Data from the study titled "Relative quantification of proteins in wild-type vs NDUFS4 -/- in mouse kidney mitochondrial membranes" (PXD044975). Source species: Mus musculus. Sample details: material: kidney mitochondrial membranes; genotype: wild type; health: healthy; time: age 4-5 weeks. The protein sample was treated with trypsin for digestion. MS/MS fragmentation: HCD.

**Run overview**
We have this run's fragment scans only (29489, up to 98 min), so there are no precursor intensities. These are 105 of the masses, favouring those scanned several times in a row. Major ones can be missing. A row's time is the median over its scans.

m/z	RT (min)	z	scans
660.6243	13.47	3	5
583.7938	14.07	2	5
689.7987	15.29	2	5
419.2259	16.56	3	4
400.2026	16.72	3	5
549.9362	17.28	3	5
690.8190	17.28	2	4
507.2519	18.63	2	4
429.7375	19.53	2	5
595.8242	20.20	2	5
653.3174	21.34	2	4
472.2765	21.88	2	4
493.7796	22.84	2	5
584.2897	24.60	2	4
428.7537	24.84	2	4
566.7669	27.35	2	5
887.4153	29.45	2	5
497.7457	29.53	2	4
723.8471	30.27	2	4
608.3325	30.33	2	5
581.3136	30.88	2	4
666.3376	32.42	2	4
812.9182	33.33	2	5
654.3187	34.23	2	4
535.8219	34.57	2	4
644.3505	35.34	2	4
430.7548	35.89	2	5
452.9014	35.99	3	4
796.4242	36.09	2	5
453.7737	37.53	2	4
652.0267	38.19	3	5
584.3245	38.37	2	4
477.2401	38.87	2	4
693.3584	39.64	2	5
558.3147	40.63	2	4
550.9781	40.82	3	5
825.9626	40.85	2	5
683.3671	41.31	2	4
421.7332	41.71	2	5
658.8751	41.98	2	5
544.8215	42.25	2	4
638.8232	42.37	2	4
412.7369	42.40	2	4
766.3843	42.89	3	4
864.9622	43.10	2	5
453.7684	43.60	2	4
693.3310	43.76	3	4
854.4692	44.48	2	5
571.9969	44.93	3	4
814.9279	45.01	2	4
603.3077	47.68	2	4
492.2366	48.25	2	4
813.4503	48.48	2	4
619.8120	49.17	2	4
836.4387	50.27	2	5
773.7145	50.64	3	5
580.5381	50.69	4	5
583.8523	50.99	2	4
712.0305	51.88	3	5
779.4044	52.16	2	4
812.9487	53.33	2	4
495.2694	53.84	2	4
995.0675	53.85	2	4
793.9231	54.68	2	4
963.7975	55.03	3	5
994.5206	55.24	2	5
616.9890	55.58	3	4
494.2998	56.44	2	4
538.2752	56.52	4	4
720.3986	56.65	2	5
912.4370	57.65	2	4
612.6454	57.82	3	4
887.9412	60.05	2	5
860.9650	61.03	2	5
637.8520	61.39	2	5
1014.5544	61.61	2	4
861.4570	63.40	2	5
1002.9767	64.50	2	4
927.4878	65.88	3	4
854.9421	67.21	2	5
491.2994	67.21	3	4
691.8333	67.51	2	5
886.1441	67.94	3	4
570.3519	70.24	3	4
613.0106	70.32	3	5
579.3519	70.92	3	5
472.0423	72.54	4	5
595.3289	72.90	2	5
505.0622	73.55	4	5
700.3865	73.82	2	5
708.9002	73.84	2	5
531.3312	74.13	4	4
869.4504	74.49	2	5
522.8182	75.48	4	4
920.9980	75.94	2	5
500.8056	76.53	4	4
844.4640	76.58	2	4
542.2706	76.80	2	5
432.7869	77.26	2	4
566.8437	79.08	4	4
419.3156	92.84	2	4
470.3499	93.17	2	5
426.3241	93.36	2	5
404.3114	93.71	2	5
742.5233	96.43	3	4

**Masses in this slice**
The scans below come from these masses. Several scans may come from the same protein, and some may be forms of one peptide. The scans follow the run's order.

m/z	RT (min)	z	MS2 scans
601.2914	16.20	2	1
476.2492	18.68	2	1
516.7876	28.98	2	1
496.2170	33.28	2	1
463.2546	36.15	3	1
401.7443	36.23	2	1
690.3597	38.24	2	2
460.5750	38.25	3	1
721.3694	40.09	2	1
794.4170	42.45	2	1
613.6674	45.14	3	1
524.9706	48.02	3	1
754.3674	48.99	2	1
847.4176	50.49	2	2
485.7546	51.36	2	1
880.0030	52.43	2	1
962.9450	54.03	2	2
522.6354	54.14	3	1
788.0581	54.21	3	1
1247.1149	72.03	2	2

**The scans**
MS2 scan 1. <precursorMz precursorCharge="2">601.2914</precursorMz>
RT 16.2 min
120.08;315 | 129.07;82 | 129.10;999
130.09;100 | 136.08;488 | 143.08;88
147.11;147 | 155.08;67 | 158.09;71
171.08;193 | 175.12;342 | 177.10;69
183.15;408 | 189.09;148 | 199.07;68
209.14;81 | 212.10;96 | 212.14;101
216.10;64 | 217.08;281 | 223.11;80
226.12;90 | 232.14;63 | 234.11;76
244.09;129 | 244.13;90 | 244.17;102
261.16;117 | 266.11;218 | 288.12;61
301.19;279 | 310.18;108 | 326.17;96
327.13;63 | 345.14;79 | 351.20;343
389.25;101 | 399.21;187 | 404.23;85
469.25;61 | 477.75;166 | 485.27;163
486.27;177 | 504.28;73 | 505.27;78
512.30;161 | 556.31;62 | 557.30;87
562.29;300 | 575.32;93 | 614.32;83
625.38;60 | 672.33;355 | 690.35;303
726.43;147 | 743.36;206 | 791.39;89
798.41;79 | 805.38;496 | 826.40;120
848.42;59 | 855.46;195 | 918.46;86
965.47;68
First choice: none found

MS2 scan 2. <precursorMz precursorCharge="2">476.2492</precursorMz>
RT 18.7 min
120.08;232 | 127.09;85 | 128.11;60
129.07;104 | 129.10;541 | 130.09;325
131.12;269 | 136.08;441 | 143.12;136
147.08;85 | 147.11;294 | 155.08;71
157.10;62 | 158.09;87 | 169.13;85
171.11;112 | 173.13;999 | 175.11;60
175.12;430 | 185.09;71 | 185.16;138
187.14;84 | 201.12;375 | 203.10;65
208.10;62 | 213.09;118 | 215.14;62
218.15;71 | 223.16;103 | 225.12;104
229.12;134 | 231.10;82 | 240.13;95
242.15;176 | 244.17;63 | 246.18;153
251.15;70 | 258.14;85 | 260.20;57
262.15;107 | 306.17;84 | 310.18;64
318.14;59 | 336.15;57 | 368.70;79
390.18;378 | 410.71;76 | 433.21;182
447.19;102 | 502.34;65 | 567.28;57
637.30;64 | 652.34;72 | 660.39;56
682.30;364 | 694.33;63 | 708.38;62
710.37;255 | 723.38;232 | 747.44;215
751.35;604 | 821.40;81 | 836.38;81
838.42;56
First choice: VEAGLYGSR [0.45]
Labelled peaks: 136.08 imm Y, 175.12 y1, 201.12 a2, 723.38 y7, 229.12 b2, 262.15 y2, 158.09 y1-NH3, 652.34 y6

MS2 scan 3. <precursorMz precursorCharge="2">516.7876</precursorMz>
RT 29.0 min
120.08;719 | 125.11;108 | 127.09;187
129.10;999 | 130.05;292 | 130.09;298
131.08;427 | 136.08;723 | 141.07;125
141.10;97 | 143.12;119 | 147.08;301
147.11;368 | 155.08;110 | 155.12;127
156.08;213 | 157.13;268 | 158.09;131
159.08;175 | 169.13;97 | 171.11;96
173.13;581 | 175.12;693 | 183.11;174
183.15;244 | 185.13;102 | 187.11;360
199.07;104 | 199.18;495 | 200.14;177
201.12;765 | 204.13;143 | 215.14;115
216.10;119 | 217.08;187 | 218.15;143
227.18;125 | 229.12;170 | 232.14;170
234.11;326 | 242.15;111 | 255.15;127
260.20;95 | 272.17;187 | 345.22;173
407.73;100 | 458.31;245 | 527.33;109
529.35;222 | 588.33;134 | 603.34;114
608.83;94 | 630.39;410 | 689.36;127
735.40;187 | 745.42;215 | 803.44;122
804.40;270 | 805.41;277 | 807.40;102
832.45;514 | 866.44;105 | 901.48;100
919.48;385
First choice: LSSDTALLGR [0.99]
Labelled peaks: 201.12 b2, 175.12 y1, 173.13 a2, 832.45 y8, 630.39 y6, 919.48 y9, 458.31 y4, 529.35 y5, 745.42 y7, 183.11 b2-H2O, 345.22 y3, 232.14 y2, 158.09 y1-NH3, 901.48 y9-H2O, 407.73 y8-H2O 2+

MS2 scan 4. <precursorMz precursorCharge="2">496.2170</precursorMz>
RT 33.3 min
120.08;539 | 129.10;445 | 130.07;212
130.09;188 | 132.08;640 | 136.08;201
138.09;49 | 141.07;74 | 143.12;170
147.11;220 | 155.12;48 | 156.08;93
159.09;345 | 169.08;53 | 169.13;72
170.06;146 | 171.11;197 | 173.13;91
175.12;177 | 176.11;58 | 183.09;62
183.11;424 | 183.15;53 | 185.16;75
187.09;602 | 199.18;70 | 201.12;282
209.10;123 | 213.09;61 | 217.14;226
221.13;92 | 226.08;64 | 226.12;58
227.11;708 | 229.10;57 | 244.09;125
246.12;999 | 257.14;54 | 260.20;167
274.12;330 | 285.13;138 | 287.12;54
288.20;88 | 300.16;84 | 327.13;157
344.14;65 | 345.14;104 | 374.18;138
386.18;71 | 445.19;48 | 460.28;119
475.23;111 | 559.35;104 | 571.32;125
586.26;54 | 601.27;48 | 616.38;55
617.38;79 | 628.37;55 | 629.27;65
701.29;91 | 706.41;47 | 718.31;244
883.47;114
First choice: SWNETFHA [0.95]
Labelled peaks: 246.12 a2, 227.11 y2, 120.08 imm F, 159.09 imm W, 274.12 b2, 718.31 y6, 327.13 int(NET-H2O), 374.18 y3, 209.10 y2-H2O, 475.23 y4, 345.14 int(NET), 701.29 y6-NH3, 386.18 int(TFH), 586.26 y5-H2O

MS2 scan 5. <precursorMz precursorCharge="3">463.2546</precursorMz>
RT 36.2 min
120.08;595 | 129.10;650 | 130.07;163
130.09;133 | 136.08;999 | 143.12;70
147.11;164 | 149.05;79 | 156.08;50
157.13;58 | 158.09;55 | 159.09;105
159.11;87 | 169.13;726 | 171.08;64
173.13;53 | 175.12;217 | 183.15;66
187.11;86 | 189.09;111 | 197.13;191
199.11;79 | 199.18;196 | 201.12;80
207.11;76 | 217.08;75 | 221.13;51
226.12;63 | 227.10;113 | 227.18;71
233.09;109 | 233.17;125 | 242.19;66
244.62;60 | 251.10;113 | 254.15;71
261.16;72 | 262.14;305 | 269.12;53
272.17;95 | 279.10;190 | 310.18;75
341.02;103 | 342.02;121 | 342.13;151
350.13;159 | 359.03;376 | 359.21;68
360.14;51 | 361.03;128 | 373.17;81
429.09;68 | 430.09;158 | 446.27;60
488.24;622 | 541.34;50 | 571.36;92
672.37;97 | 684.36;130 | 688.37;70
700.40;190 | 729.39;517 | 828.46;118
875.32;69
First choice: YN(deam)ALKIPVPEDK [0.98]
Labelled peaks: 136.08 imm Y, 129.10 y1-H2O, 488.24 y4, 262.14 y2, 279.10 b2, 147.11 y1, 350.13 b3, 342.13 int(PED), 130.09 y1-NH3, 684.36 y6, 251.10 a2, 373.17 y3-H2O, 244.62 y4 2+

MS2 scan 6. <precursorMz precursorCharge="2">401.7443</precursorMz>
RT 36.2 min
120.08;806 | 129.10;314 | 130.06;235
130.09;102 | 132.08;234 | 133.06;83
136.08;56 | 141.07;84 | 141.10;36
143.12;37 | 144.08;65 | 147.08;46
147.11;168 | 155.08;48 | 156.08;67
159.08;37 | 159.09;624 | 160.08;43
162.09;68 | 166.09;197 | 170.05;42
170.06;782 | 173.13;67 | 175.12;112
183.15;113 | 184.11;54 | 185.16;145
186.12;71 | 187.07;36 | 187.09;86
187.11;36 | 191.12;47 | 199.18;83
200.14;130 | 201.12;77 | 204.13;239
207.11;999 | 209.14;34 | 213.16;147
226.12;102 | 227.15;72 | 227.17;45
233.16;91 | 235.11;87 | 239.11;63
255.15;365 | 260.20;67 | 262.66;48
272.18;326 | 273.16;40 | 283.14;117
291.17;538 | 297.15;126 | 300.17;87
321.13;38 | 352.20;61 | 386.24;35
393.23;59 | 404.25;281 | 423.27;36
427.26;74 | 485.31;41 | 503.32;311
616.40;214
First choice: WLVLSGK [0.99]
Labelled peaks: 159.09 imm W, 291.17 y3, 272.18 a2, 129.10 y1-H2O, 503.32 y5, 404.25 y4, 204.13 y2, 616.40 y6, 147.11 y1, 130.09 y1-NH3, 300.17 b2, 186.12 y2-H2O, 393.23 prec-NH3 2+, 485.31 y5-H2O, 273.16 y3-H2O, 187.11 y2-NH3, 386.24 y4-H2O

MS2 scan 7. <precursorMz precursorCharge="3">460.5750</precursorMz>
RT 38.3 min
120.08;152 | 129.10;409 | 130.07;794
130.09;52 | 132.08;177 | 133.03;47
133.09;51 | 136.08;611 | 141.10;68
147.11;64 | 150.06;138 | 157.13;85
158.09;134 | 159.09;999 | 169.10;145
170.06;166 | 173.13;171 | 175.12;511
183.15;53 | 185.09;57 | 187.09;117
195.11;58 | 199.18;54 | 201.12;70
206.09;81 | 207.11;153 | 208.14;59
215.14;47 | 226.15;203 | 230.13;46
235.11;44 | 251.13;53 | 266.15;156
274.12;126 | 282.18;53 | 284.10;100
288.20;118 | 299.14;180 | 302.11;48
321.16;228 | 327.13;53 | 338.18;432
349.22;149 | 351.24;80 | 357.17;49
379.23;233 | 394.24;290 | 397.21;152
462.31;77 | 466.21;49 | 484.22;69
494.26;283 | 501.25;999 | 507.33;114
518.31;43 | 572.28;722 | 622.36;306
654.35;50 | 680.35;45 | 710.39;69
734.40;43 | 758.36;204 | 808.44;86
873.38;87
First choice: KPPAIDWAYYR [0.99]
Labelled peaks: 159.09 imm W, 501.25 y3, 572.28 y4, 136.08 imm Y, 175.12 y1, 338.18 y2, 622.36 b6, 394.24 b4, 494.26 int(PPAID), 379.23 int(PPAI), 321.16 y2-NH3, 758.36 y5, 226.15 b2, 299.14 int(YY-CO), 266.15 int(PPA), 207.11 int(AY-CO), 397.21 int(PAID), 169.10 int(PA), 158.09 y1-NH3, 274.12 int(DW-CO), 507.33 b5, 873.38 y6, 808.44 b7, 484.22 y3-NH3, 141.10 int(PA-CO), 208.14 b2-H2O, 195.11 int(PP), 282.18 int(PAI), 327.13 int(YY), 251.13 y3 2+, 302.11 int(DW), 235.11 int(AY)

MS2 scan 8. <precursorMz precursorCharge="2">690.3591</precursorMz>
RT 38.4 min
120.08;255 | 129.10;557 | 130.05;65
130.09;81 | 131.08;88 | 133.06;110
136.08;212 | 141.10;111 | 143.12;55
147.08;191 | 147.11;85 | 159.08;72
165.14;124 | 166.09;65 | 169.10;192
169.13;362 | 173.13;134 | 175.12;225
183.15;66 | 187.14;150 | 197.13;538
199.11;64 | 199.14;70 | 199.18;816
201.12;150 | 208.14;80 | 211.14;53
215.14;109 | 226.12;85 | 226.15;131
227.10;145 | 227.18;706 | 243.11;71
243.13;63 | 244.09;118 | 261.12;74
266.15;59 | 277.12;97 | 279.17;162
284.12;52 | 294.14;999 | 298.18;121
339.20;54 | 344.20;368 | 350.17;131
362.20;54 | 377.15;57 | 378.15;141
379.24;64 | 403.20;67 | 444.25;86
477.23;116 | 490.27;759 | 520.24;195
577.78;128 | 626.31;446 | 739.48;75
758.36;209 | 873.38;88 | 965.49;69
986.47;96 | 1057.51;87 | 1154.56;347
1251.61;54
The same neutral mass as scan 7, at another charge and at about the same time. Shared peaks include that scan's b2, y1, y5 and y6.
First choice: KPPAIDWAYYR [0.99]
Labelled peaks: 626.31 y10 2+, 1154.56 y9, 175.12 y1, 136.08 imm Y, 758.36 y5, 226.15 b2, 577.78 y9 2+, 986.47 y7, 873.38 y6, 1057.51 y8, 208.14 b2-H2O, 1251.61 y10

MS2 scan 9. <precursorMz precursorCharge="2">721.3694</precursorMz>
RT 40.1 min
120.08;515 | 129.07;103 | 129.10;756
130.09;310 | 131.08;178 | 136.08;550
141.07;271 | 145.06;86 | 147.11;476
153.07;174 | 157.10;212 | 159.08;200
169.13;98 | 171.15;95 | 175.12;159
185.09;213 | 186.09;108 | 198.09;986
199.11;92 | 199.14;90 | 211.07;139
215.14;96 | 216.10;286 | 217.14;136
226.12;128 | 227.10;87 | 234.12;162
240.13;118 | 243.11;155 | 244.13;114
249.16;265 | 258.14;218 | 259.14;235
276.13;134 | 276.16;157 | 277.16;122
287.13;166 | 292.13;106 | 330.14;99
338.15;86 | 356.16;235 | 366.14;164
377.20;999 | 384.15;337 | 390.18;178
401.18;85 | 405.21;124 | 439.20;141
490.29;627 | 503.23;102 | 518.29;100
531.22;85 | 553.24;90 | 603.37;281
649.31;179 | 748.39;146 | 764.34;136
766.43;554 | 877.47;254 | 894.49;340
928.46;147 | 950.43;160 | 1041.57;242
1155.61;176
First choice: no peptide assigned

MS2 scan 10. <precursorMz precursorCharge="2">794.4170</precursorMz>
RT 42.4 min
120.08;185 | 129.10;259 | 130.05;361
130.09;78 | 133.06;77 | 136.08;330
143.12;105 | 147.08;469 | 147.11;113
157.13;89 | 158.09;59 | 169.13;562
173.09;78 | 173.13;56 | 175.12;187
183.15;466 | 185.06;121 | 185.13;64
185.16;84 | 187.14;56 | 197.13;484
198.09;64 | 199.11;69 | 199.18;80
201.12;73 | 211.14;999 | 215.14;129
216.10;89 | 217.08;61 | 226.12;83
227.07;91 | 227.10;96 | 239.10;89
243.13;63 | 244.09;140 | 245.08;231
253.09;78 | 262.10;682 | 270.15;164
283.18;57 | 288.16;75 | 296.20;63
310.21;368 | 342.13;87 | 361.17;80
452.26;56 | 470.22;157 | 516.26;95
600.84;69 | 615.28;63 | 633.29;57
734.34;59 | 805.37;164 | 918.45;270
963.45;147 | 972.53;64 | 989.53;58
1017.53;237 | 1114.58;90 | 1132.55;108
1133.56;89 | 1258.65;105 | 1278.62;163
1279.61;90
First choice: IPVPEDKYTALVDQ [0.85]
Labelled peaks: 211.14 b2, 262.10 y2, 169.13 int(PV-CO), 197.13 int(PV), 147.08 y1, 183.15 a2, 310.21 b3, 130.05 y1-NH3, 136.08 imm Y, 245.08 y2-NH3, 1278.62 y11, 470.22 int(PEDK), 244.09 y2-H2O, 227.10 int(PE), 1114.58 b10, 157.13 int(AL-CO), 342.13 int(PED), 361.17 y3, 173.09 int(TA), 199.11 int(PE-CO), 185.13 int(AL), 734.34 int(PEDKYT), 633.29 int(PEDKY)

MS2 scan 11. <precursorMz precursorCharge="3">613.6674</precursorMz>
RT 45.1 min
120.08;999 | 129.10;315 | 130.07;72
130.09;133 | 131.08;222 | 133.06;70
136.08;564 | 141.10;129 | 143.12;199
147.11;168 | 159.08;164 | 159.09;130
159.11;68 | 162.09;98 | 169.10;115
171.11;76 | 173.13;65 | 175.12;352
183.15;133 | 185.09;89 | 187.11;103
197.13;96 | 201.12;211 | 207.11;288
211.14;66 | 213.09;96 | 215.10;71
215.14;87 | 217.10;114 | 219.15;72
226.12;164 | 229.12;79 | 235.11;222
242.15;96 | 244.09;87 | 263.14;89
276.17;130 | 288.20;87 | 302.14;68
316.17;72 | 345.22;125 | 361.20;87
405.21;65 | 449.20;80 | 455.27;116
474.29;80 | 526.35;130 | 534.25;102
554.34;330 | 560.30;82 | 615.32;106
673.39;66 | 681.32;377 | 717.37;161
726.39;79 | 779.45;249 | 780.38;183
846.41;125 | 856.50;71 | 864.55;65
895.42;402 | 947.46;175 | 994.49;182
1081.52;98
First choice: RQGIVPAGLTENELWR [0.99]
Labelled peaks: 175.12 y1, 554.34 b5, 779.45 b8, 947.46 y7, 717.37 y5, 526.35 a5, 159.09 imm W, 846.41 y6, 455.27 b4, 361.20 y2, 474.29 y3

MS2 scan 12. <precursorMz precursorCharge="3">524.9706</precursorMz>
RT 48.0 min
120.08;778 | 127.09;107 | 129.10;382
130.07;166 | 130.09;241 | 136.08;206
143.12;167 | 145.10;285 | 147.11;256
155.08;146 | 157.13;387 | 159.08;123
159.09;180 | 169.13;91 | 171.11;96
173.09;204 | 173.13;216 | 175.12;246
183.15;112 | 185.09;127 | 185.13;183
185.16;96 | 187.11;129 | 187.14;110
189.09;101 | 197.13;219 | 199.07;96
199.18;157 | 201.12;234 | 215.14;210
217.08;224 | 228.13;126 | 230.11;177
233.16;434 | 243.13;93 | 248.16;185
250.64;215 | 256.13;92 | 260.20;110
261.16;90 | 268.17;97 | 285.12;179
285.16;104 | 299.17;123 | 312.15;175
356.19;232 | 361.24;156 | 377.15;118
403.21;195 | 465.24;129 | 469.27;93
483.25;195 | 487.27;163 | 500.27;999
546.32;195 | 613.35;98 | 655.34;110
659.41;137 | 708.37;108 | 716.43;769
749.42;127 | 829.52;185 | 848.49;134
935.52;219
First choice: ATTGAVATALGLNALTK [0.99]
Labelled peaks: 716.43 y7, 129.10 y1-H2O, 145.10 a2, 147.11 y1, 130.09 y1-NH3, 356.19 int(GLNA), 173.09 b2, 546.32 y5, 483.25 b6-H2O, 829.52 y8, 248.16 y2, 230.11 int(TGA), 361.24 y3, 155.08 b2-H2O, 659.41 y6, 228.13 int(GAV), 299.17 int(LNA), 655.34 b8-H2O, 285.16 int(GLN), 256.13 b3-H2O

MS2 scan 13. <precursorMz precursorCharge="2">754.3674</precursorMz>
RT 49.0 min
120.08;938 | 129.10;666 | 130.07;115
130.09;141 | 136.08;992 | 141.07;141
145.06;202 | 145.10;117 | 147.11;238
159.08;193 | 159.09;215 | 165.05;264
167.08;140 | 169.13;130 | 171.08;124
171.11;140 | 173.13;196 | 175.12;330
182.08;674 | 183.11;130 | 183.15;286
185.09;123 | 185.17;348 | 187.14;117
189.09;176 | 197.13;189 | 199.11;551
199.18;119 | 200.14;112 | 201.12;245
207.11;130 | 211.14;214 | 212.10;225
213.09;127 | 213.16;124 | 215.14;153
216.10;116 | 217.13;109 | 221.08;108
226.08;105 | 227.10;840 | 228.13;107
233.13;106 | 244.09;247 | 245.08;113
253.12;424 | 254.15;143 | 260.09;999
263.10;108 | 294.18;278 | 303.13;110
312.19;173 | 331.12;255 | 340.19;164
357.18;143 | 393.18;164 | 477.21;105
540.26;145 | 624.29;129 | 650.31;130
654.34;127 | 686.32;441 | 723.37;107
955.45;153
First choice: SGDAPLTVNELGTAY [0.75]
Labelled peaks: 260.09 b3, 136.08 imm Y, 182.08 y1, 253.12 y2, 294.18 int(PLT-H2O), 331.12 b4, 244.09 int(GDA), 145.06 b2, 312.19 int(PLT), 393.18 y4-H2O, 357.18 int(NEL), 654.34 int(PLTVNE), 303.13 a4, 723.37 b8-H2O

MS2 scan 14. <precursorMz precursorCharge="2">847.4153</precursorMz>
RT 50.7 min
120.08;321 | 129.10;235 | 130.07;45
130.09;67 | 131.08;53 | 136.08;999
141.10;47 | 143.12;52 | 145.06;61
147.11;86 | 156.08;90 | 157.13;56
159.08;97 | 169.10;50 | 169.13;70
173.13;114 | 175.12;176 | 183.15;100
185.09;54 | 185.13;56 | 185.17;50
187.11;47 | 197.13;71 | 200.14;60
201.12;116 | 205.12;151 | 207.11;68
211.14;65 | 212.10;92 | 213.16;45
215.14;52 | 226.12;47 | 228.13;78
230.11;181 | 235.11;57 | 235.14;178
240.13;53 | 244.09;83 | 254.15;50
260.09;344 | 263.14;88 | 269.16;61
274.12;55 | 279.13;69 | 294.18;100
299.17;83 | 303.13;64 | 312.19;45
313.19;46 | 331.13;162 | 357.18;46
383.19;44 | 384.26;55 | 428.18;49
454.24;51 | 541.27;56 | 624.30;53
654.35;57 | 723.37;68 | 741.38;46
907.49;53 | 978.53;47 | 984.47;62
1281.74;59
First choice: SGDAPLTVNELGTAYVS [0.99]
Labelled peaks: 136.08 imm Y, 260.09 b3, 230.11 int(GTA), 331.13 b4, 205.12 y2, 294.18 int(PLT-H2O), 212.10 int(GTA-H2O), 244.09 int(GDA), 723.37 b8-H2O, 303.13 a4, 984.47 b10, 145.06 b2, 654.35 int(PLTVNE), 541.27 b6, 624.30 b7-H2O, 428.18 b5, 187.11 y2-H2O, 741.38 b8, 357.18 int(NEL), 312.19 int(PLT)

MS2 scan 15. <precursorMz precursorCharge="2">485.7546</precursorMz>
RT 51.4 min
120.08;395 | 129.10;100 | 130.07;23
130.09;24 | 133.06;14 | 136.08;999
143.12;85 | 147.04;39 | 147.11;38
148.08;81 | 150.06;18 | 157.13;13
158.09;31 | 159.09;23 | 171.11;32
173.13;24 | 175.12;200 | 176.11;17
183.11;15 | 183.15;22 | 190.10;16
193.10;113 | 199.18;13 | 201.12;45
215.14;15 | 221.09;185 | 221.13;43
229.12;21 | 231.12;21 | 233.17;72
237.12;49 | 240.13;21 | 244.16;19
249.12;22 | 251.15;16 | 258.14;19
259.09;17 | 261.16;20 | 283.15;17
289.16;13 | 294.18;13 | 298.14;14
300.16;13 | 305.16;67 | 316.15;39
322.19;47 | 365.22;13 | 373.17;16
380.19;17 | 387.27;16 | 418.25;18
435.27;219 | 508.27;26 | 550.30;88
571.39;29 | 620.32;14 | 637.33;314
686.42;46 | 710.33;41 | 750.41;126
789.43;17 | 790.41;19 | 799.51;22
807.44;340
First choice: YGLSDLFR [0.99]
Labelled peaks: 136.08 imm Y, 120.08 imm F, 807.44 y7, 637.33 y5, 435.27 y3, 175.12 y1, 221.09 b2, 750.41 y6, 193.10 a2, 550.30 y4, 143.12 int(GL-CO), 233.17 int(LF-CO), 305.16 y2-NH3, 322.19 y2, 201.12 int(LS), 316.15 int(LSD), 171.11 int(GL), 158.09 y1-NH3, 173.13 int(LS-CO), 240.13 int(GLS-H2O), 229.12 int(DL), 261.16 int(LF), 258.14 int(GLS), 790.41 y7-NH3, 418.25 y3-NH3, 789.43 y7-H2O, 373.17 int(GLSD), 183.11 int(LS-H2O), 298.14 int(LSD-H2O)

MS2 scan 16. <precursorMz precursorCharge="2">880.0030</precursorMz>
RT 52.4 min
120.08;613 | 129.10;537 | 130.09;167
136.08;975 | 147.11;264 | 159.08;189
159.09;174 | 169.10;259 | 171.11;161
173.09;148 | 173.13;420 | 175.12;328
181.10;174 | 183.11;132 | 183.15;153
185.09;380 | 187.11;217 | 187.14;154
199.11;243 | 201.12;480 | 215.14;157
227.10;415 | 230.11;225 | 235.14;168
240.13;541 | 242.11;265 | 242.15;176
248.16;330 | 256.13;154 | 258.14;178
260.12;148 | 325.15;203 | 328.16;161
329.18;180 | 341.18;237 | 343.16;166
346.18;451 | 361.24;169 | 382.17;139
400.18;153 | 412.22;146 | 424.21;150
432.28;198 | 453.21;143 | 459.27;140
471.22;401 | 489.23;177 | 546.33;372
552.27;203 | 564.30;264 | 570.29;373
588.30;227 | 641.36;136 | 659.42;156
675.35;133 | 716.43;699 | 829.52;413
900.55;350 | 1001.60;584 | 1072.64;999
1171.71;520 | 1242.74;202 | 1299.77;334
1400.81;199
Relative to scan 12, the neutral mass is about 186.10 Da heavier. The peaks in common include scan 12's y1, y2, y3, y5, y7 and y8.
First choice: VSATTGAVATALGLNALTK [0.99]
Labelled peaks: 1072.64 y11, 716.43 y7, 1001.60 y10, 240.13 b3-H2O, 129.10 y1-H2O, 1171.71 y12, 829.52 y8, 570.29 b7-H2O, 546.33 y5, 900.55 y9, 1299.77 y14, 248.16 y2, 242.11 int(SAT-H2O), 147.11 y1, 169.10 b2-H2O, 341.18 b4-H2O, 588.30 b7, 230.11 int(TGA), 187.11 b2, 1242.74 y13, 1400.81 y15, 432.28 y4, 159.08 int(SA), 329.18 int(TGAV), 258.14 b3, 242.15 int(AVA), 361.24 y3, 130.09 y1-NH3, 171.11 int(AV), 215.14 int(LT), 187.14 int(LT-CO), 260.12 int(SAT), 173.09 int(AT)

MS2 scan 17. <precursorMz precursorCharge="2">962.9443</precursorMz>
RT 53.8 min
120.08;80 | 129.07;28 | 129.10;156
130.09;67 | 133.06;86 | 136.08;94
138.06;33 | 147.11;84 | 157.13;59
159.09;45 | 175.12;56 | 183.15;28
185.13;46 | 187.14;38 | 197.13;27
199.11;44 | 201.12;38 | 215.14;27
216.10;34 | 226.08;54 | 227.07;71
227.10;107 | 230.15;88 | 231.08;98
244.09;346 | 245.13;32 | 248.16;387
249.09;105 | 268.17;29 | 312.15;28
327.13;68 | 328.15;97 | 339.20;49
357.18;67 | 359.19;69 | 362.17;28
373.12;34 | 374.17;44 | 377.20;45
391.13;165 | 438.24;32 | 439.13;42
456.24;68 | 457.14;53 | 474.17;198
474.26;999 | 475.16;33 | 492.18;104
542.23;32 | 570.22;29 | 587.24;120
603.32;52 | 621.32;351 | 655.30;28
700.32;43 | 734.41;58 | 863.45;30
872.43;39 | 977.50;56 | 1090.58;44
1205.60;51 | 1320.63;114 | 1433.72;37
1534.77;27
First choice: DQM(ox)TIDDLNEIFPETK [0.99]
Labelled peaks: 474.26 y4, 248.16 y2, 621.32 y5, 244.09 b2, 474.17 b4-H2O, 391.13 b3, 129.10 y1-H2O, 1320.63 y11, 227.10 int(PE), 249.09 int(M(ox)T), 492.18 b4, 231.08 int(M(ox)T-H2O), 328.15 int(PET), 230.15 y2-H2O, 147.11 y1, 120.08 imm F, 227.07 b2-NH3, 359.19 y3-H2O, 456.24 y4-H2O, 327.13 b3-CH4SO, 357.18 int(LNE), 130.09 y1-NH3, 734.41 y6, 977.50 y8, 226.08 b2-H2O, 1205.60 y10, 377.20 y3, 1090.58 y9, 199.11 int(PE-CO), 187.14 int(TI-CO), 1433.72 y12, 373.12 b3-H2O, 216.10 a2, 245.13 int(FP), 863.45 y7, 362.17 int(M(ox)TI), 197.13 int(TI-H2O), 1534.77 y13, 215.14 int(TI)

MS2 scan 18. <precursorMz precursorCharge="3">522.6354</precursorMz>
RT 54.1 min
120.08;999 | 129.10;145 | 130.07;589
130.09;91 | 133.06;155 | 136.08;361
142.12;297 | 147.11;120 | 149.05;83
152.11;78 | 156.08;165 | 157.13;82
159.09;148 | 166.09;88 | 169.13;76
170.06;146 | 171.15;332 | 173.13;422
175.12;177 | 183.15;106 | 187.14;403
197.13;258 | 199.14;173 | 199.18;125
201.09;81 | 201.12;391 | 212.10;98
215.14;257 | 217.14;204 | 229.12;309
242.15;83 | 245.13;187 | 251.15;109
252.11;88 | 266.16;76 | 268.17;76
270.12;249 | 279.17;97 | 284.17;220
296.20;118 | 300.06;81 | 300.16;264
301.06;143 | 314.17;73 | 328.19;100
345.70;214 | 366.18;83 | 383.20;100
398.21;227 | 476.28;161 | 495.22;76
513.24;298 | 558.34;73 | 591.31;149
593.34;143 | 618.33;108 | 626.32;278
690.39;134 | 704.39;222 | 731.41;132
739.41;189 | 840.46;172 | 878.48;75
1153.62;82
First choice: ITVVEALTLLN(deam)NHK [0.95]
Labelled peaks: 187.14 a2, 513.24 y4, 626.32 y5, 300.16 int(VEA), 197.13 b2-H2O, 215.14 b2, 398.21 y3, 284.17 y2, 739.41 y6, 840.46 y7, 129.10 y1-H2O, 147.11 y1, 296.20 b3-H2O, 328.19 int(VVE), 130.09 y1-NH3, 1153.62 y10, 266.16 y2-H2O, 314.17 int(EAL)

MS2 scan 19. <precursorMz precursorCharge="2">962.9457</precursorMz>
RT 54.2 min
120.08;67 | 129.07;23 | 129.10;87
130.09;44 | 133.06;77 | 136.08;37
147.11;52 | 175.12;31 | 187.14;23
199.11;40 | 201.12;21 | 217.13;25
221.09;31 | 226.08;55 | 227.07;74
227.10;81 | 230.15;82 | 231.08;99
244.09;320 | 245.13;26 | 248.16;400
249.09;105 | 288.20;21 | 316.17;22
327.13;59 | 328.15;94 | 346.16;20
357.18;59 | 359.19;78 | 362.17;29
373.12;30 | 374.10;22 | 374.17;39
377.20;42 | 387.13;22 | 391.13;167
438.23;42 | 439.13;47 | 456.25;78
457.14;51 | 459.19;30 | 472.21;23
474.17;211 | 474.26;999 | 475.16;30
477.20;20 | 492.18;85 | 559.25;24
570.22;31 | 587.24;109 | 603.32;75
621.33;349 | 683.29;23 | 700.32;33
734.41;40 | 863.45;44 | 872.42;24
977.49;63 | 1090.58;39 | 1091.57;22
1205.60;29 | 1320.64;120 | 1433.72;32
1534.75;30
Same precursor as scan 17 and at about the same time. The peaks in common include that scan's y6, y7, y8, y9, y10, y11, y12 and y13.
First choice: DQM(ox)TIDDLNEIFPETK [0.99]
Labelled peaks: 474.26 y4, 248.16 y2, 621.33 y5, 244.09 b2, 474.17 b4-H2O, 391.13 b3, 1320.64 y11, 249.09 int(M(ox)T), 231.08 int(M(ox)T-H2O), 328.15 int(PET), 129.10 y1-H2O, 492.18 b4, 230.15 y2-H2O, 227.10 int(PE), 359.19 y3-H2O, 456.25 y4-H2O, 227.07 b2-NH3, 120.08 imm F, 977.49 y8, 327.13 b3-CH4SO, 357.18 int(LNE), 226.08 b2-H2O, 147.11 y1, 863.45 y7, 130.09 y1-NH3, 377.20 y3, 199.11 int(PE-CO), 734.41 y6, 374.17 int(FPE), 1090.58 y9, 1433.72 y12, 221.09 int(M(ox)T-CO), 373.12 b3-H2O, 1534.75 y13, 362.17 int(M(ox)TI), 1205.60 y10, 245.13 int(FP), 217.13 int(FP-CO), 472.21 int(DLNE), 374.10 b3-NH3, 477.20 int(M(ox)TID)

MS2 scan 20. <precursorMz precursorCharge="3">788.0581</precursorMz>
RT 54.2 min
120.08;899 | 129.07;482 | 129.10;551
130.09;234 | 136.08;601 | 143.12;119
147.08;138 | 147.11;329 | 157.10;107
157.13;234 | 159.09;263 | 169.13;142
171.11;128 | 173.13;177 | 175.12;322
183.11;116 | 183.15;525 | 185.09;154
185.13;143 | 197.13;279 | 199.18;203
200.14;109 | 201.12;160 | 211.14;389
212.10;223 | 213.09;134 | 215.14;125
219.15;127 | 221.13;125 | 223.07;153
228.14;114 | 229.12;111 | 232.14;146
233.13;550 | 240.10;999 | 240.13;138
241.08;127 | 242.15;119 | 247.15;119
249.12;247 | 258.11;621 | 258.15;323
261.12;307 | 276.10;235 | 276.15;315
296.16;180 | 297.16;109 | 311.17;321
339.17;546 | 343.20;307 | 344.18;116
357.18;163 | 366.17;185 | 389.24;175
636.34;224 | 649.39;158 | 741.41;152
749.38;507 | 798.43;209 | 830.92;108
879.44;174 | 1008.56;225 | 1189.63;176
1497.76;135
First choice: EQVFTPYPEHQELDFLIEK [0.99]
Labelled peaks: 240.10 b2-H2O, 120.08 imm F, 258.11 b2, 136.08 imm Y, 129.10 y1-H2O, 233.13 int(PY-CO), 339.17 b3-H2O, 749.38 y12 2+, 147.11 y1, 258.15 y2-H2O, 276.15 y2, 261.12 int(PY), 249.12 int(FT), 130.09 y1-NH3, 636.34 y10 2+, 389.24 y3, 879.44 y14 2+, 357.18 b3, 201.12 int(LD-CO), 649.39 y5, 1497.76 y12, 219.15 int(VF-CO), 241.08 b2-NH3, 221.13 int(FT-CO), 247.15 int(VF), 228.14 int(QV), 229.12 int(LD), 200.14 int(QV-CO), 830.92 y13 2+

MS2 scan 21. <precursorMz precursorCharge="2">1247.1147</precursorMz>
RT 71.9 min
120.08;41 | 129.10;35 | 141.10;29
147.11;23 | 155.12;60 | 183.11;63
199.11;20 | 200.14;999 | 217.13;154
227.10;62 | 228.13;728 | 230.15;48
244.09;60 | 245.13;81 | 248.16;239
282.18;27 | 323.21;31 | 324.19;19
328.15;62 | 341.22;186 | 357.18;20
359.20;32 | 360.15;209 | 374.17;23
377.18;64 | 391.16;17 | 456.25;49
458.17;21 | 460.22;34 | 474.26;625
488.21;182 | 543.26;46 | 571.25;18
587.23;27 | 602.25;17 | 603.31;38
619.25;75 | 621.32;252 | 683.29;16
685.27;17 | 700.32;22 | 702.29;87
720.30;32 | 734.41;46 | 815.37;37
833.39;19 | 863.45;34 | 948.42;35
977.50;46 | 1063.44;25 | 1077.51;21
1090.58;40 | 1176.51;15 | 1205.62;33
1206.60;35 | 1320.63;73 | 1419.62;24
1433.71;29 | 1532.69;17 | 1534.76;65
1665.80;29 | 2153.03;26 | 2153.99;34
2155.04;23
Compared with scan 19, the neutral mass is about 568.34 Da heavier. Shared peaks include that scan's y5, y6, y7, y8, y9, y11, y12 and y13.
First choice: NIIPFDQMTIDDLNEIFPETK [0.99]
Labelled peaks: 200.14 a2, 228.13 b2, 474.26 y4, 621.32 y5, 248.16 y2, 360.15 int(PFD), 341.22 b3, 488.21 int(PFDQ), 217.13 int(PF-CO), 245.13 int(PF), 619.25 int(PFDQM), 1320.63 y11, 1534.76 y13, 328.15 int(PET), 227.10 int(PE), 244.09 int(DQ), 456.25 y4-H2O, 230.15 y2-H2O, 734.41 y6, 977.50 y8, 120.08 imm F, 1090.58 y9, 129.10 y1-H2O, 863.45 y7, 359.20 y3-H2O, 720.30 int(PFDQMT), 323.21 b3-H2O, 1665.80 y14, 1433.71 y12, 2153.03 y18, 147.11 y1, 374.17 int(FPE), 357.18 int(LNE), 199.11 int(PE-CO), 324.19 b3-NH3, 391.16 int(FDQ)

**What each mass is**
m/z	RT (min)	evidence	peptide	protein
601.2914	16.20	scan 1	unknown	-
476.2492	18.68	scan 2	VEAGLYGSR (only a guess)	Selenbp2 (or a close relative), if the peptide is right
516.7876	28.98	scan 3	LSSDTALLGR	Abcb10
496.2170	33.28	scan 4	SWNETFHA	Atp5pd
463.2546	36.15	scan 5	YN(deam)ALKIPVPEDK	Atp5pd
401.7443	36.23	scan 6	WLVLSGK	Slc22a8
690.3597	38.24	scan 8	KPPAIDWAYYR	Atp5pd
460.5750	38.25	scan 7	KPPAIDWAYYR	Atp5pd
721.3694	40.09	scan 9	unknown	-
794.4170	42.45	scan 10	IPVPEDKYTALVDQ	Atp5pd
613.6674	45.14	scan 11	RQGIVPAGLTENELWR	Sfxn1
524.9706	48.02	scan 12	ATTGAVATALGLNALTK	Sfxn1
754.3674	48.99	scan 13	SGDAPLTVNELGTAY (uncertain)	Sfxn1, if the peptide is right
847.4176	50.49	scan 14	SGDAPLTVNELGTAYVS	Sfxn1
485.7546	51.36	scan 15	YGLSDLFR	Slc22a8
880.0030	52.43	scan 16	VSATTGAVATALGLNALTK	Sfxn1
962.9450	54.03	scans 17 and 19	DQM(ox)TIDDLNEIFPETK	Atp5pd
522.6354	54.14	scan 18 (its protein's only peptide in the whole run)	ITVVEALTLLN(deam)NHK	Ndufaf4 (rests on one peptide)
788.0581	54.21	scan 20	EQVFTPYPEHQELDFLIEK	Tbrg4
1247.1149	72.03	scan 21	NIIPFDQMTIDDLNEIFPETK	Atp5pd

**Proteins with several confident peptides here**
- Scans 4, 5, 7, 8, 10, 17, 19 and 21: 6 peptides of ATP synthase peripheral stalk subunit d, mitochondrial (Atp5pd, Q9DCX2). These scans cover residues 33-40, 48-58, 74-92 and 124-144 of its 161 residues.
- Scans 6 and 15: 2 peptides of Organic anion transporter 3 (Slc22a8, O88909). These scans cover residues 262-268 and 312-319 of its 537 residues.
- Scans 11, 12, 14 and 16: 4 peptides of Sideroflexin-1 (Sfxn1, Q99JR1). These scans cover residues 55-70 and 137-170 of its 322 residues. Scan 13 may belong here too.